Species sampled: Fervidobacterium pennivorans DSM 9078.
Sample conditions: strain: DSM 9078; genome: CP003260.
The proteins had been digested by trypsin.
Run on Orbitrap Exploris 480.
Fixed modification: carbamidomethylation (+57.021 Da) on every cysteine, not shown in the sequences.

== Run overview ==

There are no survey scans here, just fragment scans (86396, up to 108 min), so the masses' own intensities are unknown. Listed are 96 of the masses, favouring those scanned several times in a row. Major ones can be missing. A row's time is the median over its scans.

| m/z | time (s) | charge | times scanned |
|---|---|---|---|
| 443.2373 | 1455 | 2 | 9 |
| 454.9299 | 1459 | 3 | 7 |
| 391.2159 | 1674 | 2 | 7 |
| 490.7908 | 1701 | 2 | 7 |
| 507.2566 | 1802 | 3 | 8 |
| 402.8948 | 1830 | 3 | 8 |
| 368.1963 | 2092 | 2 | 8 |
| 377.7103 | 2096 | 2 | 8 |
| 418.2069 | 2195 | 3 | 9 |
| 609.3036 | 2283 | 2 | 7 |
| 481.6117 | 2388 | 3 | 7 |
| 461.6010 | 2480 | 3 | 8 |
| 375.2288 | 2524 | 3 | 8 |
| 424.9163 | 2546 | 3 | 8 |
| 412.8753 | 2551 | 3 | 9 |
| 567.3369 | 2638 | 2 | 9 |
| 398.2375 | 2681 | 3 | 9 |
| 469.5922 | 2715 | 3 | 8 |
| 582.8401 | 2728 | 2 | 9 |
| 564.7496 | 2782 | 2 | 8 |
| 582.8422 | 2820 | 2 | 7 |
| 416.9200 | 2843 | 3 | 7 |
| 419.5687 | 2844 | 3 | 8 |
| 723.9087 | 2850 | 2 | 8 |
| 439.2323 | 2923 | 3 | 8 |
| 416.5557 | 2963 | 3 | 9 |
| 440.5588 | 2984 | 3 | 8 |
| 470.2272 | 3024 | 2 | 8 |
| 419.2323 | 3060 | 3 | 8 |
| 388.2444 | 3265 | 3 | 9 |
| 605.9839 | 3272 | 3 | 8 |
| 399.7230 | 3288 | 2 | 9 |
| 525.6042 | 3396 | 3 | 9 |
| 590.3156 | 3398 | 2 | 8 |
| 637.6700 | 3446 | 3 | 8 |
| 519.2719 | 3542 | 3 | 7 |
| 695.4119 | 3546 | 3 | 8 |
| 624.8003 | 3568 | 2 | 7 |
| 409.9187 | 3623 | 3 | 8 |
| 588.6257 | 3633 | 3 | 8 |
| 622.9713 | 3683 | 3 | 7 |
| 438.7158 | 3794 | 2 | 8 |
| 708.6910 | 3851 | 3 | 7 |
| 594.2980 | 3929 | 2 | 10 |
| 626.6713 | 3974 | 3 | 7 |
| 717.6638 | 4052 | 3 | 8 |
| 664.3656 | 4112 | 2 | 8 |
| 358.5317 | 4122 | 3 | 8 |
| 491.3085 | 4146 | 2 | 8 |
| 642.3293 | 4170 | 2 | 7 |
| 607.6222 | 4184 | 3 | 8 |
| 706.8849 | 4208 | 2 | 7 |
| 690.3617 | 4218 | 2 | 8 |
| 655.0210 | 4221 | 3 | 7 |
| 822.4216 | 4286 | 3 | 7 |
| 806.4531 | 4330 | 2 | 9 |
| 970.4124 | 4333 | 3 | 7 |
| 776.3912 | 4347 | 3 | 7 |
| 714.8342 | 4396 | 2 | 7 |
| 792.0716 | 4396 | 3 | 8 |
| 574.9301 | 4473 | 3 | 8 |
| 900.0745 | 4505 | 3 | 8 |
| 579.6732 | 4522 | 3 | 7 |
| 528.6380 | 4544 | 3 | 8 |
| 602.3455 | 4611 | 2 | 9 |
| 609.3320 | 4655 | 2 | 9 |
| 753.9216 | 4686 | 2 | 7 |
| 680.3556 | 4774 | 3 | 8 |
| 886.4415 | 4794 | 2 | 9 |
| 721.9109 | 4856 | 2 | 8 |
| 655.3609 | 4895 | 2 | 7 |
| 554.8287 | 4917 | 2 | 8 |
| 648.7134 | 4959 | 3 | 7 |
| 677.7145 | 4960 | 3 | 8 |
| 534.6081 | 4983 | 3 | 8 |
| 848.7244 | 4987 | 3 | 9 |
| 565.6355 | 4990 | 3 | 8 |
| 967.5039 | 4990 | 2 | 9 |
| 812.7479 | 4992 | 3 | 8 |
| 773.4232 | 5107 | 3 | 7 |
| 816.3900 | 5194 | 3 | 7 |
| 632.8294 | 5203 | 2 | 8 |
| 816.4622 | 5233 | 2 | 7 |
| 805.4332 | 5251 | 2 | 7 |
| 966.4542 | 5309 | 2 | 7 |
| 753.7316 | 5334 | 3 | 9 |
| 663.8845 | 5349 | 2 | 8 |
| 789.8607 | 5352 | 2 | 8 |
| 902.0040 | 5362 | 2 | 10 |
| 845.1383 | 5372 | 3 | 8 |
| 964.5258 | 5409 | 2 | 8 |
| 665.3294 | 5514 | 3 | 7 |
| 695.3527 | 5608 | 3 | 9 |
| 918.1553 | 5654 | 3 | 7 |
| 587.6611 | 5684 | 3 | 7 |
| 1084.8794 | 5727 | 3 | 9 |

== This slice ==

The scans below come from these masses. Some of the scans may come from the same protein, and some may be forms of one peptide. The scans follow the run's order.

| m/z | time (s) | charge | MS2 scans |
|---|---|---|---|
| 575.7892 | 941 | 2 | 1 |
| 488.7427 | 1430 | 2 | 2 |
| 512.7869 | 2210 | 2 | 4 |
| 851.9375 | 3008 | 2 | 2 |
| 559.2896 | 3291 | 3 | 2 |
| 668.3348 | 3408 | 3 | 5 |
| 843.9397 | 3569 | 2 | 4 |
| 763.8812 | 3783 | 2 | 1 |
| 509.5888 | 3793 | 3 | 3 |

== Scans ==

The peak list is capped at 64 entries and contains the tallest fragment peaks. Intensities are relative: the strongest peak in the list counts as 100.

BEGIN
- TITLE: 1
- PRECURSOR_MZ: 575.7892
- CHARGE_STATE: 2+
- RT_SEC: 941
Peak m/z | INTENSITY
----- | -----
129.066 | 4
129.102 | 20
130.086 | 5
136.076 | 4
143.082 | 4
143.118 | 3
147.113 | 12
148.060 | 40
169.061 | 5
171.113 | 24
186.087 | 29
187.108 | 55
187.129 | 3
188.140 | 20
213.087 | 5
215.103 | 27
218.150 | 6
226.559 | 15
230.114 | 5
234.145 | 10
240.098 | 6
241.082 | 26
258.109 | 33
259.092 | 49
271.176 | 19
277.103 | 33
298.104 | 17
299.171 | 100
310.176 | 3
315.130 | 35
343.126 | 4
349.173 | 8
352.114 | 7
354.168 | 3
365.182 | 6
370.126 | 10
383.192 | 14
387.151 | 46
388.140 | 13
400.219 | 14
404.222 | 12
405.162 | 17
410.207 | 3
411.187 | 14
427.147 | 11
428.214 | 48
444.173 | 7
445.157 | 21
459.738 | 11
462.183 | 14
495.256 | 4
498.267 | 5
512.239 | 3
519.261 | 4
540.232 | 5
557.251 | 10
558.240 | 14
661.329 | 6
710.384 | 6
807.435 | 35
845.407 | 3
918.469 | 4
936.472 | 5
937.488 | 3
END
Candidate: DVEPSKNAYK
Chance of being right: 99%
Peak identities: 147.113: y1, 310.176: y2, 495.256: y4, 710.384: y6, 807.435: y7, 404.222: y7²⁺, 936.472: y8, 215.103: b2, 129.102: y1-H2O, 130.086: y1-NH3, 918.469: y8-H2O, 459.738: y8-H2O²⁺, 187.108: a2, 136.076: immonium Y

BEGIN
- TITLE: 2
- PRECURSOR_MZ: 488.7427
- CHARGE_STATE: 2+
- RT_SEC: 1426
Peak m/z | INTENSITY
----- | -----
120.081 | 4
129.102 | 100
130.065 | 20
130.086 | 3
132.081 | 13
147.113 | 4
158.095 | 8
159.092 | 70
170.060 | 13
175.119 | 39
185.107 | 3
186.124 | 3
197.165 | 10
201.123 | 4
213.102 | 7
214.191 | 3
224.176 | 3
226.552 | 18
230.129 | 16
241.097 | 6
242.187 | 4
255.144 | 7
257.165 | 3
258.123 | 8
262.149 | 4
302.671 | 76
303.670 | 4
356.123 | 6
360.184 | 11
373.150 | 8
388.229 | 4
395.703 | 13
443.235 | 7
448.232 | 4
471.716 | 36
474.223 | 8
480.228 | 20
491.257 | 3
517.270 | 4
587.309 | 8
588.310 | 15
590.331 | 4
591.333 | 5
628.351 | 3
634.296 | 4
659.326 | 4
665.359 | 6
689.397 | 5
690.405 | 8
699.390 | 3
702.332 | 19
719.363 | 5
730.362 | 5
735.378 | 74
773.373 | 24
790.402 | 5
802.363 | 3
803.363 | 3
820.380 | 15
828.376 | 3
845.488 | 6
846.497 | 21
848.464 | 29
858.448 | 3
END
Candidate: WADICRR
Chance of being right: 99%
Peak identities: 175.119: y1, 302.671: y4²⁺, 719.363: y5, 360.184: y5²⁺, 790.402: y6, 395.703: y6²⁺, 258.123: b2, 373.150: b3, 802.363: b6, 158.095: y1-NH3, 474.223: y3-NH3, 587.309: y4-NH3, 702.332: y5-NH3, 773.373: y6-NH3, 230.129: a2, 480.228: prec-NH3²⁺, 159.092: immonium W, 803.363: b6+i

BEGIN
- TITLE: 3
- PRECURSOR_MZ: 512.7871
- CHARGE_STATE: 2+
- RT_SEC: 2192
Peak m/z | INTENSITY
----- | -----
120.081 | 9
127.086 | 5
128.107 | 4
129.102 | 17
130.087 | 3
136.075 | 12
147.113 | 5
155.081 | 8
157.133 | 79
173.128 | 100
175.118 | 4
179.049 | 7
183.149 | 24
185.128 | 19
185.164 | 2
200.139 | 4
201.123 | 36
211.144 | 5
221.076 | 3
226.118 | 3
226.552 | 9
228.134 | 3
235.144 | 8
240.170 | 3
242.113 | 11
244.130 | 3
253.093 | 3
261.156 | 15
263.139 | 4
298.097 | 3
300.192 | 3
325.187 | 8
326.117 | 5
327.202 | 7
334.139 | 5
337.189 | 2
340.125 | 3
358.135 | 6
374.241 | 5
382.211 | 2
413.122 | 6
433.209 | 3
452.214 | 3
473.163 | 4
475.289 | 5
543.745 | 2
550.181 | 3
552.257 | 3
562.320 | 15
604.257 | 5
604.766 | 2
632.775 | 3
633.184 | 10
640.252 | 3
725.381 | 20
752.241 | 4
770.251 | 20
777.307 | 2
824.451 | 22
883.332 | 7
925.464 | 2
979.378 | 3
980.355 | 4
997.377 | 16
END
Candidate: SIVYSTLNK
Chance of being right: 99%
Peak identities: 147.113: y1, 261.156: y2, 374.241: y3, 475.289: y4, 562.320: y5, 725.381: y6, 824.451: y7, 201.123: b2, 300.192: b3, 129.102: y1-H2O, 130.087: y1-NH3, 244.130: y2-NH3, 173.128: a2, 136.075: immonium Y

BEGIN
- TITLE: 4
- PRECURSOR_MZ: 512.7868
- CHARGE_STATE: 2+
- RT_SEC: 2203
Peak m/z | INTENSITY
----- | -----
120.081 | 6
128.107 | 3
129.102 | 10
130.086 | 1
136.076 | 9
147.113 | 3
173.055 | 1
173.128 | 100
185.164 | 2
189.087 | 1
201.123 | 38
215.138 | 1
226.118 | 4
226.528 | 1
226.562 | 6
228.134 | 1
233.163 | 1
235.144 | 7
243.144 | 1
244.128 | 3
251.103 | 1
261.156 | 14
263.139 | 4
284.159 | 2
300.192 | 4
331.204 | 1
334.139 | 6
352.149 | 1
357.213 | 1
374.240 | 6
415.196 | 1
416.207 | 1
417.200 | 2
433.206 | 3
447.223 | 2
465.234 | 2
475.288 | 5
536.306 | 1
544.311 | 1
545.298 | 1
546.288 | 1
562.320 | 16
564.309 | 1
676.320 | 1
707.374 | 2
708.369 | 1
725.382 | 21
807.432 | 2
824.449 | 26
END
Same precursor as scan 3 and at about the same time. Recurring here: scan 3's b3, y1, y2, y3, y4, y5, y6 and y7.
Candidate: SIVYSTLNK
Chance of being right: 99%
Peak identities: 147.113: y1, 261.156: y2, 374.240: y3, 475.288: y4, 562.320: y5, 725.382: y6, 824.449: y7, 201.123: b2, 300.192: b3, 129.102: y1-H2O, 130.086: y1-NH3, 243.144: y2-H2O, 244.128: y2-NH3, 357.213: y3-NH3, 544.311: y5-H2O, 545.298: y5-NH3, 707.374: y6-H2O, 173.128: a2, 189.087: internal ST, 215.138: internal TL, 228.134: internal LN, 235.144: internal VY-CO, 251.103: internal YS, 263.139: internal VY, 334.139: internal YST-H2O, 352.149: internal YST, 465.234: internal YSTL, 136.076: immonium Y

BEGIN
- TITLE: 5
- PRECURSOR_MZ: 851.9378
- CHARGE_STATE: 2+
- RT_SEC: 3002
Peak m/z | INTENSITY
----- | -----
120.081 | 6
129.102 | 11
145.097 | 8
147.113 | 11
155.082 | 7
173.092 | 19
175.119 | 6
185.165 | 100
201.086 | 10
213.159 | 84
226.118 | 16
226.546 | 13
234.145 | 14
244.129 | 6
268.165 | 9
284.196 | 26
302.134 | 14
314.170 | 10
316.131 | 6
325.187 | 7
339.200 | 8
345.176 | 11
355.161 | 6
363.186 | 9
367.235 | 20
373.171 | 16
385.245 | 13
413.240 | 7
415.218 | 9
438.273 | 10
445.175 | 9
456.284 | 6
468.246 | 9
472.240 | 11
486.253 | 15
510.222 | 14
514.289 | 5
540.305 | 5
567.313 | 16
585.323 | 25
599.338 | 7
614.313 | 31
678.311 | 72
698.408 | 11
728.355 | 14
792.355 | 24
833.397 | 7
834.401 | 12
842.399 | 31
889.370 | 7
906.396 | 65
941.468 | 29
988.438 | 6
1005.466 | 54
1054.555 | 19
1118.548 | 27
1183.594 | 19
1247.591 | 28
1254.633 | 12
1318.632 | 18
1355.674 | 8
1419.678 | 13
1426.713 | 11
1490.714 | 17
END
Candidate: VIATAELVNNPAM[Oxidation]ESK
Chance of being right: 99%
Peak identities: 147.113: y1, 234.145: y2, 363.186: y3, 510.222: y4, 678.311: y6, 792.355: y7, 906.396: y8, 1005.466: y9, 1118.548: y10, 1247.591: y11, 1318.632: y12, 1419.678: y13, 1490.714: y14, 213.159: b2, 284.196: b3, 385.245: b4, 456.284: b5, 585.323: b6, 698.408: b7, 129.102: y1-H2O, 345.176: y3-H2O, 614.313: y6-CH4SO, 728.355: y7-CH4SO, 842.399: y8-CH4SO, 889.370: y8-NH3, 941.468: y9-CH4SO, 988.438: y9-NH3, 1054.555: y10-CH4SO, 1183.594: y11-CH4SO, 1254.633: y12-CH4SO, 1355.674: y13-CH4SO, 1426.713: y14-CH4SO, 367.235: b4-H2O, 438.273: b5-H2O, 567.313: b6-H2O, 185.165: a2, 145.097: internal AT-CO, 155.082: internal AT-H2O, 173.092: internal AT, 201.086: internal AE, 226.118: internal ATA-H2O, 244.129: internal ATA, 302.134: internal TAE, 314.170: internal AEL, 316.131: internal PAM[Oxidation], 373.171: internal ATAE, 413.240: internal AELV, 415.218: internal TAEL, 445.175: internal PAM[Oxidation]E

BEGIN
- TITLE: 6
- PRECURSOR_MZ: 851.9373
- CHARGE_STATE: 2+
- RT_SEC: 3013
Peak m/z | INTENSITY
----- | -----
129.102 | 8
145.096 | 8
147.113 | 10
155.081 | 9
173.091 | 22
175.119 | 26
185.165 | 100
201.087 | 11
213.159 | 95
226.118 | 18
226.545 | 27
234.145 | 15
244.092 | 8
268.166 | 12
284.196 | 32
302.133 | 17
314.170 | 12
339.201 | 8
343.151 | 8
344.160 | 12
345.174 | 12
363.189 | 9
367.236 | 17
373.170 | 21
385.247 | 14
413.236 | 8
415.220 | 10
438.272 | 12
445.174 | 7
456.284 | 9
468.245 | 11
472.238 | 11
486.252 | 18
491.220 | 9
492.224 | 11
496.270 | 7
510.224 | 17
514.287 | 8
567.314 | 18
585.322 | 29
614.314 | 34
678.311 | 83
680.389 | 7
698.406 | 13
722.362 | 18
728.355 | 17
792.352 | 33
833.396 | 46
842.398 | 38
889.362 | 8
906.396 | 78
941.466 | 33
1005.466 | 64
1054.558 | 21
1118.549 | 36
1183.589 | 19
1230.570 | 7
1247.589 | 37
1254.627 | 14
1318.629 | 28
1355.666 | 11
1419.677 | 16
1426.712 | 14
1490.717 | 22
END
The same precursor as scan 5 and at about the same time. Recurring here: scan 5's y7, y8, y9, y10, y11, y12, y13 and y14.
Candidate: VIATAELVNNPAM[Oxidation]ESK
Chance of being right: 99%
Peak identities: 147.113: y1, 234.145: y2, 363.189: y3, 510.224: y4, 678.311: y6, 792.352: y7, 906.396: y8, 1005.466: y9, 1118.549: y10, 1247.589: y11, 1318.629: y12, 1419.677: y13, 1490.717: y14, 213.159: b2, 284.196: b3, 385.247: b4, 456.284: b5, 585.322: b6, 698.406: b7, 129.102: y1-H2O, 345.174: y3-H2O, 614.314: y6-CH4SO, 728.355: y7-CH4SO, 842.398: y8-CH4SO, 889.362: y8-NH3, 941.466: y9-CH4SO, 1054.558: y10-CH4SO, 1183.589: y11-CH4SO, 1230.570: y11-NH3, 1254.627: y12-CH4SO, 1426.712: y14-CH4SO, 367.236: b4-H2O, 438.272: b5-H2O, 567.314: b6-H2O, 680.389: b7-H2O, 185.165: a2, 145.096: internal AT-CO, 155.081: internal AT-H2O, 173.091: internal AT, 201.087: internal AE, 302.133: internal TAE, 314.170: internal AEL, 373.170: internal ATAE, 413.236: internal AELV, 415.220: internal TAEL, 445.174: internal PAM[Oxidation]E

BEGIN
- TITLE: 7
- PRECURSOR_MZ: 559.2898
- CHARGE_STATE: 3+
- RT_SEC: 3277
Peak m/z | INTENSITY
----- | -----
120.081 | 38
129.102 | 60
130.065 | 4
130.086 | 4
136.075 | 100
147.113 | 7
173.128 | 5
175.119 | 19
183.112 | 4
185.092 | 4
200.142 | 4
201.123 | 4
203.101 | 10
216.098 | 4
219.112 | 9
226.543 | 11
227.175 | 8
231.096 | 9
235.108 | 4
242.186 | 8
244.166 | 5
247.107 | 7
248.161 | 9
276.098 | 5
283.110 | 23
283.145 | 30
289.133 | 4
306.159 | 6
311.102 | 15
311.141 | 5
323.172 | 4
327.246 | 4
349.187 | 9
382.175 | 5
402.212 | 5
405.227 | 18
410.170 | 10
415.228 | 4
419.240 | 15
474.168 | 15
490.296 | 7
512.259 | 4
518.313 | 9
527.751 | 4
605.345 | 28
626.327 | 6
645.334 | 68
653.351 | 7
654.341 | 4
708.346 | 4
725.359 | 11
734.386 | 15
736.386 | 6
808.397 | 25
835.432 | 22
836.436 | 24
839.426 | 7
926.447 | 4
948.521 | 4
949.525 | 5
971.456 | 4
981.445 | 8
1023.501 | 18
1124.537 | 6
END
Candidate: YFLKTPSGEYLETK
Chance of being right: 99%
Peak identities: 147.113: y1, 248.161: y2, 490.296: y4, 653.351: y5, 839.426: y7, 926.447: y8, 1124.537: y10, 311.141: b2, 1023.501: b9, 512.259: b9²⁺, 129.102: y1-H2O, 130.086: y1-NH3, 283.145: a2, 120.081: immonium F, 136.075: immonium Y
Likely interfering peptide: FYKNTAITESIVMR (3+, m/z 558.29): 175.119: y1, 306.159: y2, 405.227: y3, 518.313: y4, 605.345: y5, 725.359: b6, 734.386: y6, 835.432: y7, 948.521: y8

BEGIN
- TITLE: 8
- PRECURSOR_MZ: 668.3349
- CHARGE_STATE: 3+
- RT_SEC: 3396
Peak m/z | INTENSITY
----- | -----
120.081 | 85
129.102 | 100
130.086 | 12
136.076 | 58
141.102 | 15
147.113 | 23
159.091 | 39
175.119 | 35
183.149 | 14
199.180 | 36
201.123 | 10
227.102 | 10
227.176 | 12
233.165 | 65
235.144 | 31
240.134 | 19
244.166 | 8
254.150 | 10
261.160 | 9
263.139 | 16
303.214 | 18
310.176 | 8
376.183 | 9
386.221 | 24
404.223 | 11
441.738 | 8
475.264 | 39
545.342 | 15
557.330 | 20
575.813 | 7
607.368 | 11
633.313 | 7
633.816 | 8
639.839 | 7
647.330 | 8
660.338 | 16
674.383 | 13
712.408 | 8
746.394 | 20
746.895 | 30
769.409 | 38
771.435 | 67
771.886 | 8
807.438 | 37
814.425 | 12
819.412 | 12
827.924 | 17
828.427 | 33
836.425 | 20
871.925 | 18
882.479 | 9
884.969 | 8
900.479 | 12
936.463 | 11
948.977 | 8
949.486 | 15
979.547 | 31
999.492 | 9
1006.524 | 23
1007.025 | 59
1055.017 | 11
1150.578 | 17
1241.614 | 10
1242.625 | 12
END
Against scan 1, the neutral mass is about 852.42 Da heavier. Shared peaks include that scan's y1, y2, y7 and y7²⁺.
Candidate: FIDYWKDVEPSKNAYK
Chance of being right: 99%
Peak identities: 147.113: y1, 310.176: y2, 807.438: y7, 404.223: y7²⁺, 1150.578: y10, 639.839: y11²⁺, 871.925: y14²⁺, 261.160: b2, 376.183: b3, 129.102: y1-H2O, 130.086: y1-NH3, 233.165: a2, 120.081: immonium F, 136.076: immonium Y, 159.091: immonium W

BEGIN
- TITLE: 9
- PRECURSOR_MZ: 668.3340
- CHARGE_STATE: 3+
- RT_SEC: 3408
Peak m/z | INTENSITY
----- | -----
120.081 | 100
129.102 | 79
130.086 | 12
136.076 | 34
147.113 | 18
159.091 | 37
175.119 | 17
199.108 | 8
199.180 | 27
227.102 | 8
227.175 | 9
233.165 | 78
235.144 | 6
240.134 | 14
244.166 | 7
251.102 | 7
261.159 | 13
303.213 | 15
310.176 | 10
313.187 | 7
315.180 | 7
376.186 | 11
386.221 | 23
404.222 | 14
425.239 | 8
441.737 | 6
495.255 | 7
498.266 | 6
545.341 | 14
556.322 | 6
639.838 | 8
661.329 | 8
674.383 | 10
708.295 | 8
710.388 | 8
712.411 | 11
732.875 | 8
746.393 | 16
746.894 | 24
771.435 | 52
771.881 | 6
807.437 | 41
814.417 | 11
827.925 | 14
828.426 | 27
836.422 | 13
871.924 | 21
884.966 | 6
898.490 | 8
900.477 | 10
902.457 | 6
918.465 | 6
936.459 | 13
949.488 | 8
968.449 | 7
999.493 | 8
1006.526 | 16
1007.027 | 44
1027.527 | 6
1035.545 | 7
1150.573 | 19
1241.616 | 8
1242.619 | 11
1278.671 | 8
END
Same precursor as scan 8 and at about the same time. The peaks in common include scan 8's b3, y1, y2, y7, y7²⁺, y10, y11²⁺ and y14²⁺.
Candidate: FIDYWKDVEPSKNAYK
Chance of being right: 99%
Peak identities: 147.113: y1, 310.176: y2, 495.255: y4, 710.388: y6, 807.437: y7, 404.222: y7²⁺, 1035.545: y9, 1150.573: y10, 1278.671: y11, 639.838: y11²⁺, 732.875: y12²⁺, 871.924: y14²⁺, 261.159: b2, 376.186: b3, 968.449: b7, 129.102: y1-H2O, 130.086: y1-NH3, 918.465: y8-H2O, 233.165: a2, 199.108: internal EP-CO, 227.102: internal EP, 313.187: internal PSK, 315.180: internal WK, 498.266: internal PSKNA, 661.329: internal PSKNAY, 120.081: immonium F, 136.076: immonium Y, 159.091: immonium W

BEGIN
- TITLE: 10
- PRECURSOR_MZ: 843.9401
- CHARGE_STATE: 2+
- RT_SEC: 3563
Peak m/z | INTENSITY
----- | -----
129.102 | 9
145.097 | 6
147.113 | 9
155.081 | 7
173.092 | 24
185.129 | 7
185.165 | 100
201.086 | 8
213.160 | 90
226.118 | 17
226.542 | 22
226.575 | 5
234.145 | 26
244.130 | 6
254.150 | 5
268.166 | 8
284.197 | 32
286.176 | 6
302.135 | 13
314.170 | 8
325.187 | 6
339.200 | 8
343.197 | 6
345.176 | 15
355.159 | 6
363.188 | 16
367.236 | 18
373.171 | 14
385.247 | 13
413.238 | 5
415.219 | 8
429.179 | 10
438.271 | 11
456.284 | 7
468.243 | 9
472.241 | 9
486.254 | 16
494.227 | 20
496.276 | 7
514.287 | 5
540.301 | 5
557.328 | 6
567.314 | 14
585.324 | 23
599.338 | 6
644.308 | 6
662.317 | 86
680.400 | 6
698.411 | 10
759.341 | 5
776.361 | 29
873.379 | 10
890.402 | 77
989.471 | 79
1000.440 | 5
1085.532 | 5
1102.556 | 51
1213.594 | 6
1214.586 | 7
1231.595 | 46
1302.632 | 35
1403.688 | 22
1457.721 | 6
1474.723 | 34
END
Relative to scan 6, the neutral mass is about 15.99 Da lighter. Recurring here: that scan's b3, b4, b5, b6, b7, y1, y2 and y3. Moved by the same mass: that scan's y4 to 494.227, y6 to 662.317, y7 to 776.361, y8 to 890.402, y9 to 989.471.
Candidate: VIATAELVNNPAMESK
Chance of being right: 99%
Peak identities: 147.113: y1, 234.145: y2, 363.188: y3, 494.227: y4, 662.317: y6, 776.361: y7, 890.402: y8, 989.471: y9, 1102.556: y10, 1231.595: y11, 1302.632: y12, 1403.688: y13, 1474.723: y14, 213.160: b2, 284.197: b3, 385.247: b4, 456.284: b5, 585.324: b6, 698.411: b7, 129.102: y1-H2O, 345.176: y3-H2O, 644.308: y6-H2O, 759.341: y7-NH3, 873.379: y8-NH3, 1085.532: y10-NH3, 1213.594: y11-H2O, 367.236: b4-H2O, 438.271: b5-H2O, 567.314: b6-H2O, 680.400: b7-H2O, 185.165: a2, 557.328: a6, 145.097: internal AT-CO, 155.081: internal AT-H2O, 173.092: internal AT, 185.129: internal IA, 201.086: internal AE, 226.118: internal ATA-H2O, 244.130: internal ATA, 268.166: internal IAT-H2O, 286.176: internal IAT, 302.135: internal TAE, 314.170: internal AEL, 373.171: internal ATAE, 413.238: internal AELV, 415.219: internal TAEL, 429.179: internal PAME

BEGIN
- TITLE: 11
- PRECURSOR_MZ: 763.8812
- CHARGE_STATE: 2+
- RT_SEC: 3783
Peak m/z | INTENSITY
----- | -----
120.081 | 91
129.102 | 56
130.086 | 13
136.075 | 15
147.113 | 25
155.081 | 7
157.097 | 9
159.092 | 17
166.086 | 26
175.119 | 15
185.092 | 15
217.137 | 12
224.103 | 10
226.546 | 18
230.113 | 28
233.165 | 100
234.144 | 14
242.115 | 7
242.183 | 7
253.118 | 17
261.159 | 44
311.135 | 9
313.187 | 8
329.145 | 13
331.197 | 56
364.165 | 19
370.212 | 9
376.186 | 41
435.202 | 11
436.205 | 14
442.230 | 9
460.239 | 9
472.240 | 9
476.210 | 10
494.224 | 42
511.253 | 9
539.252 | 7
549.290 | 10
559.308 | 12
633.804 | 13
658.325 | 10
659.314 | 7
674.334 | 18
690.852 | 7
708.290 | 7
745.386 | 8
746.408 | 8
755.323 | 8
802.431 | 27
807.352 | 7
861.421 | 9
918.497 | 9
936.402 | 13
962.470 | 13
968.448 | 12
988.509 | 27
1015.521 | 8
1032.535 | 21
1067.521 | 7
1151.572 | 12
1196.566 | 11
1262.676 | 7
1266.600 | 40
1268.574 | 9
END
Compared with scan 9, the neutral mass is about 476.23 Da lighter. Recurring here: that scan's b2, b3, b7 and y1. Moved by the same mass, divided by the ion's charge: that scan's y7 to 331.197 (y3 here), y9 to 559.308 (y5 here), y10 to 674.334 (y6 here), y11 to 802.431 (y7 here), y14²⁺ to 633.804 (y10²⁺ here).
Candidate: FIDYWKDVEPSK
Chance of being right: 99%
Peak identities: 147.113: y1, 234.144: y2, 331.197: y3, 460.239: y4, 559.308: y5, 674.334: y6, 802.431: y7, 988.509: y8, 1151.572: y9, 1266.600: y10, 633.804: y10²⁺, 261.159: b2, 376.186: b3, 539.252: b4, 968.448: b7, 1067.521: b8, 1196.566: b9, 129.102: y1-H2O, 130.086: y1-NH3, 313.187: y3-H2O, 442.230: y4-H2O, 476.210: b7-NH3²⁺, 233.165: a2, 511.253: a4, 157.097: internal PS-CO, 185.092: internal PS, 472.240: internal KDVE, 120.081: immonium F, 136.075: immonium Y, 159.092: immonium W

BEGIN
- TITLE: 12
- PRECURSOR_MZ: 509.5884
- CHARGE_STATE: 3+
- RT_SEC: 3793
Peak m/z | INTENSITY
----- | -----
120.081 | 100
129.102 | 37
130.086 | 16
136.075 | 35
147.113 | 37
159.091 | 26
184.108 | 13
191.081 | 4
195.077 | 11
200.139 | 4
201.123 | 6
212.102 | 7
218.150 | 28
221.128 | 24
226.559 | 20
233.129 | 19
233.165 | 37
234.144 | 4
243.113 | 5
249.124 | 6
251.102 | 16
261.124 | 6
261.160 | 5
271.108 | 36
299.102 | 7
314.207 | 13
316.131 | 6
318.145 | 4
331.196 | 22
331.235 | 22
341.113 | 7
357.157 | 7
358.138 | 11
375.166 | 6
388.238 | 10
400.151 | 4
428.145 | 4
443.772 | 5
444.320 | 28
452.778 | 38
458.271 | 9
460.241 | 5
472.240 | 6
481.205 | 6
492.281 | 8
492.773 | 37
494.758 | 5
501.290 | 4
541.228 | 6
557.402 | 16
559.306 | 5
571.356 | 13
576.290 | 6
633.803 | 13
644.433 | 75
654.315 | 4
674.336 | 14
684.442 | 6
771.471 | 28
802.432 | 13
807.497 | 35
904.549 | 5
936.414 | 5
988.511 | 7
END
Same neutral mass as scan 11, at another charge and at about the same time. Recurring here: scan 11's y2, y3, y4, y5, y6, y7, y8 and y10²⁺.
Candidate: FIDYWKDVEPSK
Chance of being right: 99%
Peak identities: 147.113: y1, 234.144: y2, 331.196: y3, 460.241: y4, 559.306: y5, 674.336: y6, 802.432: y7, 988.511: y8, 494.758: y8²⁺, 576.290: y9²⁺, 633.803: y10²⁺, 261.160: b2, 129.102: y1-H2O, 130.086: y1-NH3, 233.165: a2, 472.240: internal KDVE, 120.081: immonium F, 136.075: immonium Y, 159.091: immonium W
Likely interfering peptide: NPYSILLAK (2+, m/z 509.80): 212.102: b2, 218.150: y2, 331.235: y3, 375.166: b3, 444.320: y4, 557.402: y5, 644.433: y6, 807.497: y7, 904.549: y8

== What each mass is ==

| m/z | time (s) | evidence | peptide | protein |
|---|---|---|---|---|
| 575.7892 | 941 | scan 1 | DVEPSKNAYK | Vitamin B12-dependent ribonucleotide reductase (H9UBS3) |
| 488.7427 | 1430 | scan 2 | WADICRR | Vitamin B12-dependent ribonucleotide reductase (H9UBS3) |
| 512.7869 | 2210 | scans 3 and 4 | SIVYSTLNK | Vitamin B12-dependent ribonucleotide reductase (H9UBS3) |
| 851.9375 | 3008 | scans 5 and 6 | VIATAELVNNPAM[Oxidation]ESK | Vitamin B12-dependent ribonucleotide reductase (H9UBS3) |
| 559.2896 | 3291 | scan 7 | YFLKTPSGEYLETK | Vitamin B12-dependent ribonucleotide reductase (H9UBS3) |
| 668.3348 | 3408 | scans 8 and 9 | FIDYWKDVEPSKNAYK | Vitamin B12-dependent ribonucleotide reductase (H9UBS3) |
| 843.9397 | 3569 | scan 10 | VIATAELVNNPAMESK | Vitamin B12-dependent ribonucleotide reductase (H9UBS3) |
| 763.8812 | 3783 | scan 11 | FIDYWKDVEPSK | Vitamin B12-dependent ribonucleotide reductase (H9UBS3) |
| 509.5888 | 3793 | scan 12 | FIDYWKDVEPSK | Vitamin B12-dependent ribonucleotide reductase (H9UBS3) |

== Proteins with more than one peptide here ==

- Scans 1, 2, 3, 4, 5, 6, 7, 8, 9, 10, 11 and 12: 7 peptides of Vitamin B12-dependent ribonucleotide reductase (Ferpe_0850, H9UBS3). These scans cover residues 2-26, 32-52 and 56-71 of its 844 residues.